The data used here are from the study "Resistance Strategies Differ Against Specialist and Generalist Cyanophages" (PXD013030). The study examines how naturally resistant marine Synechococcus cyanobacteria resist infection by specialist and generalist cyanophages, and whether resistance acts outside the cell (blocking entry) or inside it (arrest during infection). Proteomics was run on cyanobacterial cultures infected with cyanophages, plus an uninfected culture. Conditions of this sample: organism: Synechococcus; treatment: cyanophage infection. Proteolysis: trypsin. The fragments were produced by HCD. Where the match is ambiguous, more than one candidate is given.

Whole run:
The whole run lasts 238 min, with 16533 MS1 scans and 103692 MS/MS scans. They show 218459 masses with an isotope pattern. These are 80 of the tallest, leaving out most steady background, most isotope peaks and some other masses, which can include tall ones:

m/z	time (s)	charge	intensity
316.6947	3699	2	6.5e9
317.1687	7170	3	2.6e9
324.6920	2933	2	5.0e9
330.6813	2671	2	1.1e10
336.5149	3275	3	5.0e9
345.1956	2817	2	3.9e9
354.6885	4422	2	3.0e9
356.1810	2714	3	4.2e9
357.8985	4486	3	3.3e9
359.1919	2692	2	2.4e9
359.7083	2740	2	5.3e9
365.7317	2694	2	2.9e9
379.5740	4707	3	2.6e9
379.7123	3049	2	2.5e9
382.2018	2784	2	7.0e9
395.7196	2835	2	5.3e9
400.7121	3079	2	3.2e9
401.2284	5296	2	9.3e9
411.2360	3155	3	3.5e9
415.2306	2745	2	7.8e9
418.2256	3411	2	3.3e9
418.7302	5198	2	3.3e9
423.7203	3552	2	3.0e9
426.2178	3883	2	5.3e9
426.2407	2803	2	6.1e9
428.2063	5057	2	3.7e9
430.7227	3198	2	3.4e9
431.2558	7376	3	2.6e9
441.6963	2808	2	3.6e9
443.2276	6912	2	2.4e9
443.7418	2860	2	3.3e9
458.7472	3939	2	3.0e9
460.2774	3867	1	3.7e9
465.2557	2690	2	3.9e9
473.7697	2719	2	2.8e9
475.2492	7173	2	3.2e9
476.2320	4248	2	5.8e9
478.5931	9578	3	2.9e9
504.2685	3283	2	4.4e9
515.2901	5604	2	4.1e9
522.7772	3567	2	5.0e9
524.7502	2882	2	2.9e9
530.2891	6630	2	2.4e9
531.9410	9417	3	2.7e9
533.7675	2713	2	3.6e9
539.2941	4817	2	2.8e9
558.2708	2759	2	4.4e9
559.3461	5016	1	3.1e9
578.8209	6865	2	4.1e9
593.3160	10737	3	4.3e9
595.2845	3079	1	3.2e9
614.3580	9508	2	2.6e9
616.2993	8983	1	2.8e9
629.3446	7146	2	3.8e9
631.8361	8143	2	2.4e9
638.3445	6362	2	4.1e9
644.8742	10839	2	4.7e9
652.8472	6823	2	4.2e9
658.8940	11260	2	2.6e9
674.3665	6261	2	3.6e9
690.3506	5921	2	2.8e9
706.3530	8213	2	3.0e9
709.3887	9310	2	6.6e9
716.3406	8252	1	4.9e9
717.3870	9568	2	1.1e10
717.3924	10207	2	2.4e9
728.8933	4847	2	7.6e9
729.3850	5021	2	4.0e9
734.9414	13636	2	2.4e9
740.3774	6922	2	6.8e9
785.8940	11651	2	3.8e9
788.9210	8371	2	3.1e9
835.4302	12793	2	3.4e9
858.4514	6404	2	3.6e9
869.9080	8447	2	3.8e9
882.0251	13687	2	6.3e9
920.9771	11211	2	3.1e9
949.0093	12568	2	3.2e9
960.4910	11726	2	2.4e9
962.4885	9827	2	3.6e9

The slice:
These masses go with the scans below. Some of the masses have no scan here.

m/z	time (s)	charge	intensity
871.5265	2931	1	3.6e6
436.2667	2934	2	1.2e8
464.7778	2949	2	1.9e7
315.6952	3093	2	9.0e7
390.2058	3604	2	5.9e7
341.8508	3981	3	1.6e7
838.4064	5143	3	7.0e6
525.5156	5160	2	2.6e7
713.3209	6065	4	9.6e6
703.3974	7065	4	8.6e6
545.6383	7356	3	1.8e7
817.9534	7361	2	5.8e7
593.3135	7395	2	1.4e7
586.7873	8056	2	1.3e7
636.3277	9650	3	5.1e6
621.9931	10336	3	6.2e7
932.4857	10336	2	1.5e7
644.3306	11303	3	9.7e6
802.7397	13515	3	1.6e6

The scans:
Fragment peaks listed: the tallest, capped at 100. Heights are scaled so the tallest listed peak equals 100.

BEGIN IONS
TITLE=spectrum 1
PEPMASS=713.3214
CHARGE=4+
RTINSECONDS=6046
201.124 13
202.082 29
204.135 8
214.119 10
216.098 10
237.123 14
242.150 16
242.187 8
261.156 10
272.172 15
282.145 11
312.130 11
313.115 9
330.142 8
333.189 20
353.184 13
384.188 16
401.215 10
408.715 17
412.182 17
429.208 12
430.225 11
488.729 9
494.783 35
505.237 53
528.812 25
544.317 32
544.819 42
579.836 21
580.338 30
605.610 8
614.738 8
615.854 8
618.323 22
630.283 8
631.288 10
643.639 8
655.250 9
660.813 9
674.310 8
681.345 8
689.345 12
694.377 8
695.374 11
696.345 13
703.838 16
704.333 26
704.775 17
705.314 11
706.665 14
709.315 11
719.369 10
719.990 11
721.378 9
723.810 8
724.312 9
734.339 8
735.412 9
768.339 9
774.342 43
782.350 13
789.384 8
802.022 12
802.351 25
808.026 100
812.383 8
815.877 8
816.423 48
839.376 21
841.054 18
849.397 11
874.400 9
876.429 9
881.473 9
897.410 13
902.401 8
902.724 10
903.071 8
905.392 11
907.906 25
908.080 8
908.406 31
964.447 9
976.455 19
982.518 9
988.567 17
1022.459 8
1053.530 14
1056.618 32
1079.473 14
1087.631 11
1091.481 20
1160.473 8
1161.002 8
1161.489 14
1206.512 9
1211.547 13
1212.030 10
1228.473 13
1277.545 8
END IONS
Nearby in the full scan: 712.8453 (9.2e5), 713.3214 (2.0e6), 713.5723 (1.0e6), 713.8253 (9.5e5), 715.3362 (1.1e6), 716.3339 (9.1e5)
Ranking:
1) GASNVTYDDIHNTGKAN(+0.98)DC(+57.02)PTIGDSAR, fairly high, 95%
Interpreted peaks: y3 333.189, y5 505.237, y6 618.323, y7 719.369, y8 816.423, y8++ 408.715, y9 976.455, y9++ 488.729, y10 1091.481, y11 1206.512, y12 1277.545, y15++ 782.350, y16++ 839.376, y17++ 907.906, y17+++ 605.610, y18++ 964.447, y20++ 1079.473, y20+++ 719.990, y21++ 1161.002, y21+++ 774.342, y22++ 1211.547, y22+++ 808.026, y23+++ 841.054, y25+++ 908.080, b3 216.098, b4 330.142, b5 429.208, b4-H2O 312.130, b4-NH3 313.115, b5-NH3 412.182, a5 401.215, y17++ M+1 908.406

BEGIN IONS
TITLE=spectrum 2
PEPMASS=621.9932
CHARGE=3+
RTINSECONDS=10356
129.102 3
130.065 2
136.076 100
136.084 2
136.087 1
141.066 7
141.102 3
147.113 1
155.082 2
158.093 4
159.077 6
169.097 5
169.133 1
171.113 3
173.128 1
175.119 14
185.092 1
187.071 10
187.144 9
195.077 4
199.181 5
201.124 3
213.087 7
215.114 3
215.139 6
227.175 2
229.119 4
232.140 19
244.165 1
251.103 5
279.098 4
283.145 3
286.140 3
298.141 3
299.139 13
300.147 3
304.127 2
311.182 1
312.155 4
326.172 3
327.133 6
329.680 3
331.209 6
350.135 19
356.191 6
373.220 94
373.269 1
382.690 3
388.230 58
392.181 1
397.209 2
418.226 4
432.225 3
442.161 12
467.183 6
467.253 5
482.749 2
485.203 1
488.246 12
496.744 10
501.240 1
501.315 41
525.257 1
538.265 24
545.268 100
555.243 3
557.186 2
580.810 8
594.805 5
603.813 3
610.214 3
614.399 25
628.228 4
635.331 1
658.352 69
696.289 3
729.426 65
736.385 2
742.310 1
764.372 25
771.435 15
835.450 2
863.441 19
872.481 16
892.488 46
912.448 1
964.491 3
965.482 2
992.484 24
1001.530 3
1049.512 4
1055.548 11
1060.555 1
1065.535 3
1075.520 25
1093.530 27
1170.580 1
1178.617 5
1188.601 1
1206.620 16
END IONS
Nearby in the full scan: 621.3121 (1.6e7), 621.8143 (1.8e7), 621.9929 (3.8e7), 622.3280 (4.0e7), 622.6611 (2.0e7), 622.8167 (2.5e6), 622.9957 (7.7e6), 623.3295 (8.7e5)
Ranking:
1) YFRPAEVETLLGDPTR, high, 99%
Interpreted peaks: y1 175.119, y3 373.220, y4 488.246, y5 545.268, y6 658.352, y6++ 329.680, y7 771.435, y8 872.481, y9 1001.530, b5 635.331, b6 764.372, b6++ 382.690, b7 863.441, b7++ 432.225, b8 992.484, b8++ 496.744, b9 1093.530, b10 1206.620, b10++ 603.813, y1-NH3 158.093, y3-NH3 356.191, b9-H2O 1075.520, b9-H2O++ 538.265, b10-H2O 1188.601, b10-H2O++ 594.805, a2 283.145, a7 835.450, a8 964.491, a9 1065.535, a10 1178.617, internal PA-CO 141.102, internal PA 169.097, internal LG 171.113, internal DP-CO 185.092, internal TL-CO 187.144, internal LL-CO 199.181, internal EV-CO 201.124, internal DP 213.087, internal TL 215.139, internal LL 227.175, internal EV 229.119, internal LGD 286.140, internal PAE 298.141, internal PAEV 397.209, imm(Y) 136.076
Another precursor seems to contribute: ADYYDLLGVGR [z=2] - b2 187.071, y2 232.140, y3 331.209, b3 350.135, y4 388.230, y5 501.315, y6 614.399, b5 628.228, y7 729.426, y8 892.488, y9 1055.548, y10 1170.580

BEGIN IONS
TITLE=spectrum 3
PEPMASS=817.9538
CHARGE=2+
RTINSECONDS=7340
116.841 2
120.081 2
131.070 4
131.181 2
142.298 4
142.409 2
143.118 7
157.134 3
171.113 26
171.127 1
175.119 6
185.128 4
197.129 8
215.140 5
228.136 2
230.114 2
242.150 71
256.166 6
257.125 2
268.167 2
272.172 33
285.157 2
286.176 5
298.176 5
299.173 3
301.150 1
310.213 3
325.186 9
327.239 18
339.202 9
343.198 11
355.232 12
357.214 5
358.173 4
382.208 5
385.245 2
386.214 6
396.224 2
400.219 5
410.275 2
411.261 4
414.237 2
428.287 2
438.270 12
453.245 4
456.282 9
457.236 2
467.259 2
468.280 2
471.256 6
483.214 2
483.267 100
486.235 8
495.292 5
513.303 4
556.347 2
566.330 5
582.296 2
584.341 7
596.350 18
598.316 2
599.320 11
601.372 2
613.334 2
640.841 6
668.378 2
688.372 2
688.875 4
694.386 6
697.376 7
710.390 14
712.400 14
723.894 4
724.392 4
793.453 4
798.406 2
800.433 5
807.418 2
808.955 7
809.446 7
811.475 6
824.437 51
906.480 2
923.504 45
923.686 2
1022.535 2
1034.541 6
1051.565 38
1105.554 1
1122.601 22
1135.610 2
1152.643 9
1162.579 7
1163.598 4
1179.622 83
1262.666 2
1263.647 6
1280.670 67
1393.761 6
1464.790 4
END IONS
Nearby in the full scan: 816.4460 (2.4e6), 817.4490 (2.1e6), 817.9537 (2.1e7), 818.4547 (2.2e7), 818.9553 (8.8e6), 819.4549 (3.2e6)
Ranking:
1) VAALTGAQVNNLPNPR, high, 99%
Interpreted peaks: y1 175.119, y2 272.172, y3 386.214, y4 483.267, y5 596.350, y6 710.390, y7 824.437, y8 923.504, y9 1051.565, y10 1122.601, y11 1179.622, y12 1280.670, y12++ 640.841, y13 1393.761, y13++ 697.376, y14 1464.790, b2 171.113, b3 242.150, b4 355.232, b5 456.282, b6 513.303, b7 584.341, b8 712.400, b9 811.475, b12 1152.643, y7-NH3 807.418, y8-NH3 906.480, y9-NH3 1034.541, y12-H2O 1262.666, y12-NH3 1263.647, y13-H2O++ 688.372, y14-H2O++ 723.894, y14-NH3++ 724.392, b5-H2O 438.270, b6-H2O 495.292, b7-H2O 566.330, b8-H2O 694.386, b9-H2O 793.453, b11-NH3 1022.535, b12-NH3 1135.610, a2 143.118, a4 327.239, a5 428.287, a7 556.347, precursor-NH3++ 809.446, internal AL-CO 157.134, internal AL 185.128, internal LT-H2O 197.129, internal LT 215.140, internal QV 228.136, internal TGA 230.114, internal AAL 256.166, internal GAQ 257.125, internal ALT-H2O 268.167, internal ALT 286.176, internal AQV 299.173, internal NLP 325.186, internal ALTG 343.198, internal AALT 357.214, internal TGAQ 358.173

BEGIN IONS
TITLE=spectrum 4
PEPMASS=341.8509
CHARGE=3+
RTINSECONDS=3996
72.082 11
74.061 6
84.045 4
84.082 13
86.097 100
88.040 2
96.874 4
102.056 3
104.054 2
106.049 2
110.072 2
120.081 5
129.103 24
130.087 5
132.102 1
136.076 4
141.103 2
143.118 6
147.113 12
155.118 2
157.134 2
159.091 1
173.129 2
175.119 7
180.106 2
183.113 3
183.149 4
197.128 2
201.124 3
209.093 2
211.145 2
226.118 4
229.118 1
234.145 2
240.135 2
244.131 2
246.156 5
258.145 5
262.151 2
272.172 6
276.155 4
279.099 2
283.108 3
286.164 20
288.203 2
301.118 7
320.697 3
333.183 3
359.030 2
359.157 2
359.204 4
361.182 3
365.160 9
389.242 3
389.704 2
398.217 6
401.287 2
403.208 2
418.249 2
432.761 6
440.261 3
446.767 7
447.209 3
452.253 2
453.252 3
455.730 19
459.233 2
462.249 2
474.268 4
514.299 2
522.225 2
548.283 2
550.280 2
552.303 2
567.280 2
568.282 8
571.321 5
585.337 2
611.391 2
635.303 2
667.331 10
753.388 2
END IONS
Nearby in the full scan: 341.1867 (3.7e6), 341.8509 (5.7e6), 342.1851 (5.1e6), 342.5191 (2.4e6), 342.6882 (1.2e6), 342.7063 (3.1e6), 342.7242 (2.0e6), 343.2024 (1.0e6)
Ranking:
1) IDKDYLEK, high, 99%
Interpreted peaks: y1 147.113, y1++ 74.061, y2 276.155, y3 389.242, y4 552.303, y5 667.331, y6++ 398.217, y7++ 455.730, b2 229.118, b5 635.303, y1-H2O 129.103, y1-NH3 130.087, y2-H2O 258.145, y6-NH3++ 389.704, a2 201.124, internal DK 244.131, internal DY 279.099, internal DKD 359.157, imm(E-H2O) 84.045, imm(K-NH3) 84.082, imm(L/I) 86.097, imm(D) 88.040, imm(E) 102.056, imm(Y) 136.076

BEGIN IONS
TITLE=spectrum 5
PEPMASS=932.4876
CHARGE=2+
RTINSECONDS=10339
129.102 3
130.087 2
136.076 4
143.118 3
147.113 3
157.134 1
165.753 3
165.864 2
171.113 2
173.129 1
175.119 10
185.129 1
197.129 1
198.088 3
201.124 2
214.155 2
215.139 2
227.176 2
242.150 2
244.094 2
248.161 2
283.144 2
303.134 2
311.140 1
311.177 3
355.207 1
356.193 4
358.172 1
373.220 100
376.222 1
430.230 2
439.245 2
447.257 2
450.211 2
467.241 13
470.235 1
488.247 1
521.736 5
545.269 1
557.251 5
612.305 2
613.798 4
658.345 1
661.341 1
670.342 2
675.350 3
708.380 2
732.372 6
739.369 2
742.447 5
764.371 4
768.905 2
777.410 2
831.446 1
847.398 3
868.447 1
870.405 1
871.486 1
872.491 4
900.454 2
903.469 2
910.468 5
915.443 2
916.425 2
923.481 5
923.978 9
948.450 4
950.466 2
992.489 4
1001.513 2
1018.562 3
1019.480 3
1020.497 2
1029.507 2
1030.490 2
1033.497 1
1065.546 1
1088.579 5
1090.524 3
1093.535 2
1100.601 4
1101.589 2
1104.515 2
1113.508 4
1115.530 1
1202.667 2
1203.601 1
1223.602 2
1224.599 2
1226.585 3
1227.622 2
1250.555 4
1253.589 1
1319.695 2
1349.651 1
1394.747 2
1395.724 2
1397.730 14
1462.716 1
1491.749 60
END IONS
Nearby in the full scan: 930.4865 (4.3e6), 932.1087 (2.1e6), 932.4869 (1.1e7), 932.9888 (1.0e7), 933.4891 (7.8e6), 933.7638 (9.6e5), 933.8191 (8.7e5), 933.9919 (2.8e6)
Same neutral mass as scan 2, at another charge and at about the same time. The peaks in common include that scan's b6, b8, b9, y1, y3, y4, y5 and y8.
Ranking:
1) YFRPAEVETLLGDPTR, high, 99%
Interpreted peaks: y1 175.119, y3 373.220, y4 488.247, y5 545.269, y8 872.491, y10 1100.601, y13 1397.730, y14++ 777.410, b2 311.140, b3 467.241, b6 764.371, b8 992.489, b9 1093.535, b11 1319.695, b13 1491.749, y3-H2O 355.207, y3-NH3 356.193, y4-H2O 470.235, y14-NH3++ 768.905, b3-NH3 450.211, a2 283.144, a3 439.245, a9 1065.546, precursor-H2O++ 923.481, precursor-NH3++ 923.978, internal LG-CO 143.118, internal LG 171.113, internal TL-H2O 197.129, internal TL 215.139, internal LL 227.176, imm(Y) 136.076

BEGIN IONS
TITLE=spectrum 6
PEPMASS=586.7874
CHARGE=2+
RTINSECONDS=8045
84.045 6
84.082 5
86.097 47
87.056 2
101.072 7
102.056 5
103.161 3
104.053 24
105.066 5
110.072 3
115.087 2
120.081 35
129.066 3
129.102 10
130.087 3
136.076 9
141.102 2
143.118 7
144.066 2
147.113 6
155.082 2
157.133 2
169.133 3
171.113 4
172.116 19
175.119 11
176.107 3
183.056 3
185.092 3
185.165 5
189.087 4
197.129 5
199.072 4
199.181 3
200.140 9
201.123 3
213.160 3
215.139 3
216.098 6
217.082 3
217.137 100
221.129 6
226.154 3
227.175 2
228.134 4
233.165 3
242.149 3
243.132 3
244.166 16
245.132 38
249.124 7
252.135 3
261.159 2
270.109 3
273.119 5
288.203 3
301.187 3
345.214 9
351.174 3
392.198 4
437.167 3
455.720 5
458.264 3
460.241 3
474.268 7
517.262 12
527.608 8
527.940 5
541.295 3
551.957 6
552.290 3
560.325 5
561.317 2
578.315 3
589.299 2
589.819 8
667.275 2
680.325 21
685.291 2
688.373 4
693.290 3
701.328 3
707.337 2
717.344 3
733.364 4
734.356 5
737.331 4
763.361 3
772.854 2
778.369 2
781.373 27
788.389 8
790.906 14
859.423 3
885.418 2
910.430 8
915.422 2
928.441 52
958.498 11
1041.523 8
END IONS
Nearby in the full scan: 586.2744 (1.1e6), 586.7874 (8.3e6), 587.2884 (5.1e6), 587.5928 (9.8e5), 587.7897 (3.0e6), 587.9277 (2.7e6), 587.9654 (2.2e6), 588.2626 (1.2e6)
Ranking:
1) MLFTYGDTPK, high, 99%
Interpreted peaks: y1 147.113, y2 244.166, y3 345.214, y4 460.241, y5 517.262, y6 680.325, y7 781.373, y8 928.441, y9 1041.523, b2 245.132, b3 392.198, y1-H2O 129.102, y1-NH3 130.087, y2-H2O 226.154, y7-H2O 763.361, y8-H2O 910.430, y8-H2O++ 455.720, a2 217.137, internal DT-CO 189.087, internal DT-H2O 199.072, internal DT 217.082, internal FT-CO 221.129, internal LF-CO 233.165, internal FT 249.124, internal LF 261.159, internal TYGD 437.167, imm(K-NH3) 84.082, imm(L/I) 86.097, imm(M) 104.053, imm(F) 120.081, imm(Y) 136.076

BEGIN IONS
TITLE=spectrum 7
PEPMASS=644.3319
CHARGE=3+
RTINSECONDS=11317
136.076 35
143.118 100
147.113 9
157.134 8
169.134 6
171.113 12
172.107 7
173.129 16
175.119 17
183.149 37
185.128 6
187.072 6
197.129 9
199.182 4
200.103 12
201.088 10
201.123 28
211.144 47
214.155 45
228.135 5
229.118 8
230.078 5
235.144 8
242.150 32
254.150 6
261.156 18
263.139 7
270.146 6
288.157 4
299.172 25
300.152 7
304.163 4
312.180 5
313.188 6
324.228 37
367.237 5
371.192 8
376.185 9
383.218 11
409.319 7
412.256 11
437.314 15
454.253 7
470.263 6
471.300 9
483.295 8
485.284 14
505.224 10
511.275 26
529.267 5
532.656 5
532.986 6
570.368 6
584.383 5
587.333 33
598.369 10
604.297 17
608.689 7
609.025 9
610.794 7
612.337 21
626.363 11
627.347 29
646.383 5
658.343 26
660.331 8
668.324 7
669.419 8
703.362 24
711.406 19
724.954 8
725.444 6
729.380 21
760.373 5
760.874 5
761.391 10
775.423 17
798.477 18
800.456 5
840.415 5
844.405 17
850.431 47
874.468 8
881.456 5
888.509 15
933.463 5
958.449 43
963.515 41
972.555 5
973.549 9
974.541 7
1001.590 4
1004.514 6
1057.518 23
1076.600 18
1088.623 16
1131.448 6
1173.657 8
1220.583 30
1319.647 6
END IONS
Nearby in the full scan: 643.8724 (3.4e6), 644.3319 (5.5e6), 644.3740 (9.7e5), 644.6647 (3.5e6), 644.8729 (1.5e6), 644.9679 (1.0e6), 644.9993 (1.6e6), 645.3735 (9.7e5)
Ranking: unassigned

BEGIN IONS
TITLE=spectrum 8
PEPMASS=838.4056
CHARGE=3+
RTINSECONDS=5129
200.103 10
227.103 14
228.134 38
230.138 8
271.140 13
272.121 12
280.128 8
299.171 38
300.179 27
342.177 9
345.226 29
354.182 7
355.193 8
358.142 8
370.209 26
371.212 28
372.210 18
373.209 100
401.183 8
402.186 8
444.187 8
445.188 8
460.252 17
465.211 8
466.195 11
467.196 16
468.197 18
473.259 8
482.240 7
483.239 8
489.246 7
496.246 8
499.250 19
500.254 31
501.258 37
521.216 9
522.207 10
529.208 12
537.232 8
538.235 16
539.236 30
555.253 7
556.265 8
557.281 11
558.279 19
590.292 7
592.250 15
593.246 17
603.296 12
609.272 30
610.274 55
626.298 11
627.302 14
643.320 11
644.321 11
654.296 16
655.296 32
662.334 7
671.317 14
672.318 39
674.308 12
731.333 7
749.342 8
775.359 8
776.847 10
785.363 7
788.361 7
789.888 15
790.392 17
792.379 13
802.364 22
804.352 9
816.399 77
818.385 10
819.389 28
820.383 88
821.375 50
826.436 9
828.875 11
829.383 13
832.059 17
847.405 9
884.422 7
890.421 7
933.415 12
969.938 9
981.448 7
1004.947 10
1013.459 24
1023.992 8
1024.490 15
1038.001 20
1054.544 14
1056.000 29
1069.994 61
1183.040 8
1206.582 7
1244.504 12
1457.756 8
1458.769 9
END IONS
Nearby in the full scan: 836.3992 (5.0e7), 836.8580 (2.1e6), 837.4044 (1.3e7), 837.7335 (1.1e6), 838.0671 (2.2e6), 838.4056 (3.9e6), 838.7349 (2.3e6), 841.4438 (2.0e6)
Ranking: no confident match

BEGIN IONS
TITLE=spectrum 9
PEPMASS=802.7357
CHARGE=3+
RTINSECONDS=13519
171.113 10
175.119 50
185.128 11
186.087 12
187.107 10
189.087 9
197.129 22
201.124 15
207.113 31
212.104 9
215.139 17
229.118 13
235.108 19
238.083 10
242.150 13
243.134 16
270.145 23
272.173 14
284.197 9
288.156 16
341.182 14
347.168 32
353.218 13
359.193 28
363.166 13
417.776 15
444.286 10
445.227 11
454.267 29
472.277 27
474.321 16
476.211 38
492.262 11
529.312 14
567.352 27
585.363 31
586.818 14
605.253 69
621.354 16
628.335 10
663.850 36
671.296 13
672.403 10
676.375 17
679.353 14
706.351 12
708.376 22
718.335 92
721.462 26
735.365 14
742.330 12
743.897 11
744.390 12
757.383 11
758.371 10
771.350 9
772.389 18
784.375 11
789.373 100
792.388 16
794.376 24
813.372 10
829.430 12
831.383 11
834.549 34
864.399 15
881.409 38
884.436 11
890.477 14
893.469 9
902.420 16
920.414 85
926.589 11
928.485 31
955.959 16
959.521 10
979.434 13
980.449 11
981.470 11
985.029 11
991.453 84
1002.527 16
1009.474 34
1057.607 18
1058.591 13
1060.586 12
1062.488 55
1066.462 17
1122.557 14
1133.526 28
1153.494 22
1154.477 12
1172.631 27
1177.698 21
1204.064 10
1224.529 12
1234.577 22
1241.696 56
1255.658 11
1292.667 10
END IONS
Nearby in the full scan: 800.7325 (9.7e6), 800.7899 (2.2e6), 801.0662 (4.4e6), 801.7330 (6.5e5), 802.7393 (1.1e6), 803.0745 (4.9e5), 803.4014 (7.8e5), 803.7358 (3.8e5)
Ranking:
1) TSVALLSGGLDSATAAAMALEEGDR, high, 99%
Interpreted peaks: y1 175.119, y3 347.168, y4 476.211, y5 605.253, y6 718.335, y7 789.373, y8 920.414, y9 991.453, y10 1062.488, y11 1133.526, y12 1234.577, b2 189.087, b3 288.156, b4 359.193, b5 472.277, b6 585.363, b3-H2O 270.145, b4-H2O 341.182, b5-H2O 454.267, b6-H2O 567.352, b14-H2O 1255.658, a5 444.286, internal VA 171.113, internal AL 185.128, internal SV 187.107, internal LS 201.124, internal LE-CO 215.139, internal LD 229.118, internal LE 243.134, internal VAL 284.197

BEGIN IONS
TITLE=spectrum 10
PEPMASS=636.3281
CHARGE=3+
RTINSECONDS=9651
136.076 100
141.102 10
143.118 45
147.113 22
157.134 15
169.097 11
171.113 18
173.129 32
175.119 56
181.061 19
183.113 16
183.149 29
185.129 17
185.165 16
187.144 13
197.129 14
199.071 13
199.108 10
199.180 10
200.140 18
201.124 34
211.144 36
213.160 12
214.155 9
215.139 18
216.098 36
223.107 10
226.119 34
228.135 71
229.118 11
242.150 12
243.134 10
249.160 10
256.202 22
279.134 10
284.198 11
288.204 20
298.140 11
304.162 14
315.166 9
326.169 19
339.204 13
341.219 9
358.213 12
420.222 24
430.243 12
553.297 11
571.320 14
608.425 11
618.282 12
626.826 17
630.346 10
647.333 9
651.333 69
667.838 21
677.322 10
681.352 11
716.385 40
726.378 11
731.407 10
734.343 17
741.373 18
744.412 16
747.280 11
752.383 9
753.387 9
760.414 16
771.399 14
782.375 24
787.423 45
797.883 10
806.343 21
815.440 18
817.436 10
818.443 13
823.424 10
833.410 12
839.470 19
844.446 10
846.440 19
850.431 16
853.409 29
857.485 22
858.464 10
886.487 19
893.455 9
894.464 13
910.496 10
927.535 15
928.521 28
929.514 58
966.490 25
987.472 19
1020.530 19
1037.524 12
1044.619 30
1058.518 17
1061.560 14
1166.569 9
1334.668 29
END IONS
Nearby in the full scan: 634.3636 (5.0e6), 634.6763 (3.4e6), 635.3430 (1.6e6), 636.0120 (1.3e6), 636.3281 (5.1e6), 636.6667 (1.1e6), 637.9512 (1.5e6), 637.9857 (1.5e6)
Ranking:
1) SQPLFPAEALAMPGAHNR, high, 99%
Interpreted peaks: y1 175.119, y6 651.333, y6++ 326.169, y7 782.375, y8 853.409, y9 966.490, y10 1037.524, y11 1166.569, y13 1334.668, y13++ 667.838, y14++ 741.373, y16++ 846.440, b2 216.098, b2-NH3 199.071

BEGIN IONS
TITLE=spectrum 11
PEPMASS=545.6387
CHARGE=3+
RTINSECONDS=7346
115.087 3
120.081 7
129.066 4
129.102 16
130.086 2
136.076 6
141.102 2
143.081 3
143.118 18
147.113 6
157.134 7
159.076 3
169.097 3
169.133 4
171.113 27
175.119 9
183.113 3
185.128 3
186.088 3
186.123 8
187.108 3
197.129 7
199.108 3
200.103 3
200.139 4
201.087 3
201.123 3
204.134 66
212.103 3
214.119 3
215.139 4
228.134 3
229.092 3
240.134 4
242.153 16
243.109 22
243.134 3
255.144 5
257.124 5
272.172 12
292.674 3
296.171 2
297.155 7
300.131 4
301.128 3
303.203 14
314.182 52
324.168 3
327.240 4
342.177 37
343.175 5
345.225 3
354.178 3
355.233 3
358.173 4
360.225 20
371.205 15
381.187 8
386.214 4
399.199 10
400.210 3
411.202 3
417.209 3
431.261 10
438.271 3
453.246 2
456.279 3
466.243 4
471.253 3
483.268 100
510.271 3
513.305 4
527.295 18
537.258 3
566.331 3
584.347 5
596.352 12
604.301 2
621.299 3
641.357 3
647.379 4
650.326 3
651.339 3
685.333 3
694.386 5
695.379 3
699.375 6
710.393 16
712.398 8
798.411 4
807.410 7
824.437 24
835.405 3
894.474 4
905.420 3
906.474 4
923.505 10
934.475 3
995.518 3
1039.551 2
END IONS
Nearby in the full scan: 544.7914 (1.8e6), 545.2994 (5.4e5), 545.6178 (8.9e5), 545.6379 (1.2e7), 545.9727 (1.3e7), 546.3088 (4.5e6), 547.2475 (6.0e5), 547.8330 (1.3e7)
Same neutral mass as scan 3, at another charge and at about the same time. The peaks in common include scan 3's y1, y2, y3, y4, y5, y6, y7 and y8.
Ranking:
1) VAALTGAQVNNLPNPR, high, 99%
Interpreted peaks: y1 175.119, y2 272.172, y3 386.214, y4 483.268, y5 596.352, y6 710.393, y7 824.437, y8 923.505, b2 171.113, b3 242.153, b4 355.233, b5 456.279, b6 513.305, b7 584.347, b8 712.398, b11 1039.551, y2-NH3 255.144, y4-NH3 466.243, y7-NH3 807.410, y8-NH3 906.474, b5-H2O 438.271, b7-H2O 566.331, b8-H2O 694.386, b8-NH3 695.379, a2 143.118, a4 327.240, internal GAQ 257.124, internal QVN 342.177, internal TGAQ 358.173

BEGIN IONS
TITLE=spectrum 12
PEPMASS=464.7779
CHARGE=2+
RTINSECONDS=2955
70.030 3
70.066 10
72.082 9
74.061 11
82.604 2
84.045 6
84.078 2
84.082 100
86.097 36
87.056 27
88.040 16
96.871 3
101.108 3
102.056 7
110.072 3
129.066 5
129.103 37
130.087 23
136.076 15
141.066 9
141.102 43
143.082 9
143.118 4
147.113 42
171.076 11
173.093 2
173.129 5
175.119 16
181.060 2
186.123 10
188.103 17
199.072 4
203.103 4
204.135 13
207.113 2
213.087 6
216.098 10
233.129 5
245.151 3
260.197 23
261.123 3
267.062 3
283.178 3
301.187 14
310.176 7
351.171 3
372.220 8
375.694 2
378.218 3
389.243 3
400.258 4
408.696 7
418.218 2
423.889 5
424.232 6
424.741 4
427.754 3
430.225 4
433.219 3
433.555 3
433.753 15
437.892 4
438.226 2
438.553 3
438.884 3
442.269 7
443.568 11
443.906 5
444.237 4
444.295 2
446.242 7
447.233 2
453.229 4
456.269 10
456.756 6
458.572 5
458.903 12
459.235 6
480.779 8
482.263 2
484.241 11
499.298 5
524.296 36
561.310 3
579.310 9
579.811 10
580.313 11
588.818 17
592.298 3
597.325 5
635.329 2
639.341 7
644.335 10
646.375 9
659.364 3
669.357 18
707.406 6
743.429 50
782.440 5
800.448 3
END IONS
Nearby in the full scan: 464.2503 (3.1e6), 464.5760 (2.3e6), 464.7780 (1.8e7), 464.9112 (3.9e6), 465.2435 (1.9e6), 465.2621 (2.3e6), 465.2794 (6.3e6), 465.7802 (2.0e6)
Ranking:
1) K(+57.02)PGTVEIK, low, 55%
2) (+57.02)-KPGTVEIK, very low, 35%
Interpreted peaks, taking the likeliest candidate: y1 147.113, y2 260.197, y3 389.243, y6 646.375, y7 743.429, y7++ 372.220, b2 283.178, b6 669.357, b7 782.440, y1-H2O 129.103, y1-NH3 130.087, internal PGTVE 484.241, internal PGTVEI 597.325, imm(P) 70.066, imm(V) 72.082, imm(T) 74.061, imm(E-H2O) 84.045, imm(K-NH3) 84.082, imm(L/I) 86.097, imm(K) 101.108, imm(E) 102.056

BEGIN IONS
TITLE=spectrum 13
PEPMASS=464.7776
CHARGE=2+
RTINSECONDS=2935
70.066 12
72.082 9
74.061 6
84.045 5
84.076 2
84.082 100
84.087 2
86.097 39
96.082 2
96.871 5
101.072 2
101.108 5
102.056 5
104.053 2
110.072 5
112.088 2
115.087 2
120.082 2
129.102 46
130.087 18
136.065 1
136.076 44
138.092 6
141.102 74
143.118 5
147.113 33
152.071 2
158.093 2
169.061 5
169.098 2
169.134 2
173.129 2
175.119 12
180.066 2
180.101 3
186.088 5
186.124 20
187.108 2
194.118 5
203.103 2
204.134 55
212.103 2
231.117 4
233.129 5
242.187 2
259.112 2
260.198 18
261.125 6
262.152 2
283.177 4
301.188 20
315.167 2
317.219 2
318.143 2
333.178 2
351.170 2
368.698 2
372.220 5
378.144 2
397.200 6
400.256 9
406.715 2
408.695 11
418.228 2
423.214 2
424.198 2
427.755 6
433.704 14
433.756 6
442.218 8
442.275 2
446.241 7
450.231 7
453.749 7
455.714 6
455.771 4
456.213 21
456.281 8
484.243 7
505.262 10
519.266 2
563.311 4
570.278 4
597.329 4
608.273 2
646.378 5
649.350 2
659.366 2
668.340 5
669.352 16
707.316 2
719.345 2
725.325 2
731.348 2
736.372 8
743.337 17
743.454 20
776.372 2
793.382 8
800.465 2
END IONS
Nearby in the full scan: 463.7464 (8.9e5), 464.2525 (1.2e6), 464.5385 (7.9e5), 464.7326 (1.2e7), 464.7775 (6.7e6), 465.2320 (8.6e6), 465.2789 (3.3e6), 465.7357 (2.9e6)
Ranking: no peptide assigned

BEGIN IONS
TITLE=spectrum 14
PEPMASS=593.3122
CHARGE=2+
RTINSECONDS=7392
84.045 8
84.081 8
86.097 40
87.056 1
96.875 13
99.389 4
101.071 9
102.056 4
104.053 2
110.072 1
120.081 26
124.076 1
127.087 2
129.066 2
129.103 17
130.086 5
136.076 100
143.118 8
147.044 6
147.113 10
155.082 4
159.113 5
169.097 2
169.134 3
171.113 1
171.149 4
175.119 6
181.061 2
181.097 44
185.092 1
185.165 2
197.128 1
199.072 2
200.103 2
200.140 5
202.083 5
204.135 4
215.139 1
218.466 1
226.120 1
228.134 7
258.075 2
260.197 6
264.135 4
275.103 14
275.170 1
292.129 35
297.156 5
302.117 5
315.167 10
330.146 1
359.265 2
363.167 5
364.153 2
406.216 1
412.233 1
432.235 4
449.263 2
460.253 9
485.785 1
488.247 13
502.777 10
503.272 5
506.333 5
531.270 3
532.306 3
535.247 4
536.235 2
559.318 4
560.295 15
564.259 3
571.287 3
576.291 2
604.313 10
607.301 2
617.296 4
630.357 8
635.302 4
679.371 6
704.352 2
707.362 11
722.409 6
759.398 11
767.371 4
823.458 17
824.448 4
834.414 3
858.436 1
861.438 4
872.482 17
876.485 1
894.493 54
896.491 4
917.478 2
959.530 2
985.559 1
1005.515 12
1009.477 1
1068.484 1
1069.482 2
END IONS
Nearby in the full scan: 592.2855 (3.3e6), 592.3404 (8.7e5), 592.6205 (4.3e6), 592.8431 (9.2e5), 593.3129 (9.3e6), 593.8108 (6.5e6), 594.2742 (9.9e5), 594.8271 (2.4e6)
Ranking:
1) YQATSEFVIK, high, 99%
Interpreted peaks: y1 147.113, y2 260.197, y3 359.265, y4 506.333, y6 722.409, y7 823.458, y7++ 412.233, y8 894.493, b2 292.129, b3 363.167, y1-H2O 129.103, y1-NH3 130.086, y8-H2O 876.485, y9-H2O++ 502.777, b2-NH3 275.103, a2 264.135, internal QA 200.103, internal SEF 364.153, imm(E-H2O) 84.045, imm(K-NH3) 84.081, imm(L/I) 86.097, imm(Q) 101.071, imm(E) 102.056, imm(F) 120.081, imm(Y) 136.076
Another precursor seems to contribute: NSILEAVPTSR [z=2] - y1 175.119, b2 202.083, b3 315.167, y4 460.253, y5 559.318, y6 630.357, y7 759.398, b8 824.448, y8 872.482

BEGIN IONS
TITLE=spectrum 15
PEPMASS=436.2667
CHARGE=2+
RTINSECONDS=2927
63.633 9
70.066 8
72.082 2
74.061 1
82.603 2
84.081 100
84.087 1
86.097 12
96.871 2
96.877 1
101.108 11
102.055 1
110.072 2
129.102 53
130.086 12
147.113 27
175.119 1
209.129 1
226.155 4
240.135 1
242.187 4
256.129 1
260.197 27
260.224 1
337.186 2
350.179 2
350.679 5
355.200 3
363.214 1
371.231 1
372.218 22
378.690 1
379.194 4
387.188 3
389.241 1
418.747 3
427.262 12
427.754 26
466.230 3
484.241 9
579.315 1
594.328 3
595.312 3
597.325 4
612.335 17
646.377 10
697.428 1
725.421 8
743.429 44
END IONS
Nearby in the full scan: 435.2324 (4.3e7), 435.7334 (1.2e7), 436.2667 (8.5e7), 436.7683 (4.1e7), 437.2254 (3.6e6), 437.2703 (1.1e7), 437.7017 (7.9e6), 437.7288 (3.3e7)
Ranking:
1) KPGTVEIK, high, 99%
Interpreted peaks: y1 147.113, y2 260.197, y3 389.241, y6 646.377, y7 743.429, y7++ 372.218, b2 226.155, b6 612.335, b7 725.421, b7++ 363.214, y1-H2O 129.102, y1-NH3 130.086, y2-H2O 242.187, y3-H2O 371.231, b2-NH3 209.129, b6-H2O 594.328, b6-NH3 595.312, a1 101.108, a7 697.428, precursor-H2O++ 427.262, precursor-NH3++ 427.754, internal PGT 256.129, internal PGTV 355.200, internal GTVE 387.188, internal PGTVE 484.241, internal PGTVEI 597.325, imm(P) 70.066, imm(V) 72.082, imm(T) 74.061, imm(K-NH3) 84.081, imm(L/I) 86.097, imm(E) 102.055

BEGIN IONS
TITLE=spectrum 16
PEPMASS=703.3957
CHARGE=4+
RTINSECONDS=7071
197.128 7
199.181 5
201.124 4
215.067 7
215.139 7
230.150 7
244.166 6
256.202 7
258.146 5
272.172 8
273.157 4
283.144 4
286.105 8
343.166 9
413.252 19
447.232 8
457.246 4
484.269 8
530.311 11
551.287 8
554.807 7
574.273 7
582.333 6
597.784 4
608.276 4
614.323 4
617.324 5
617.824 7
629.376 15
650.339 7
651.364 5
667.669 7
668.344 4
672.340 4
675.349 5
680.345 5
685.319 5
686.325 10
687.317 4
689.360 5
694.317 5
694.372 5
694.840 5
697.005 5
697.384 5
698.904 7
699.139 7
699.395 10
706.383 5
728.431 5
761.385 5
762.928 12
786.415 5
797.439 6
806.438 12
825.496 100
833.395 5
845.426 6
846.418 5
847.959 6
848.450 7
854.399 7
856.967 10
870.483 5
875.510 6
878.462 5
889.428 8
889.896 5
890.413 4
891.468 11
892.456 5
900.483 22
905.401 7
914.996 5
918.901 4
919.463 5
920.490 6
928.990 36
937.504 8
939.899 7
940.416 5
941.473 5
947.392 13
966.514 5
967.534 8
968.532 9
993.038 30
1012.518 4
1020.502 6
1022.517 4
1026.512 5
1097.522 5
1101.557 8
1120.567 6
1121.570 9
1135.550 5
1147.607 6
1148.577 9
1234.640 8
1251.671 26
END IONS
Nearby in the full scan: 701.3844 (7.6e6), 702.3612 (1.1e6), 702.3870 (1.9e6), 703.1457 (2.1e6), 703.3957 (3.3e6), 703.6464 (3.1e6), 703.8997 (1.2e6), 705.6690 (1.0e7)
Ranking:
1) RLLVERPEDTTTLSTSGKPVVAVGQR isolated at M+1, fairly high, 90%
Interpreted peaks: y5 530.311, y6 629.376, y8 825.496, y8++ 413.252, b9++ 554.807, b12++ 706.383, b13++ 762.928, b14++ 806.438, b15++ 856.967, b16++ 900.483, b17++ 928.990, b18++ 993.038, b12-H2O++ 697.384, b14-H2O++ 797.439, b15-H2O++ 847.959, b15-NH3++ 848.450, b16-H2O++ 891.468, b17-NH3++ 920.490, internal SGK 273.157

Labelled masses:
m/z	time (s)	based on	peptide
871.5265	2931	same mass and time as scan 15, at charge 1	KPGTVEIK
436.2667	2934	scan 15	KPGTVEIK
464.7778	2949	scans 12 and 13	K(+57.02)PGTVEIK (site uncertain)
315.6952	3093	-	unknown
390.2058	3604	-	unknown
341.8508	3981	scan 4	IDKDYLEK
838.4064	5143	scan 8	unknown
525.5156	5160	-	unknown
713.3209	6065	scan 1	GASNVTYDDIHNTGKAN(+0.98)DC(+57.02)PTIGDSAR
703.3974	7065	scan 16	RLLVERPEDTTTLSTSGKPVVAVGQR isolated at M+1
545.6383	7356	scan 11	VAALTGAQVNNLPNPR
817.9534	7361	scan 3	VAALTGAQVNNLPNPR
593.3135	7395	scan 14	YQATSEFVIK
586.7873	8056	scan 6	MLFTYGDTPK
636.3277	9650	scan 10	SQPLFPAEALAMPGAHNR
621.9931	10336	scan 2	YFRPAEVETLLGDPTR
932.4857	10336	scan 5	YFRPAEVETLLGDPTR
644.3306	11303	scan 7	unknown
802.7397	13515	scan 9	TSVALLSGGLDSATAAAMALEEGDR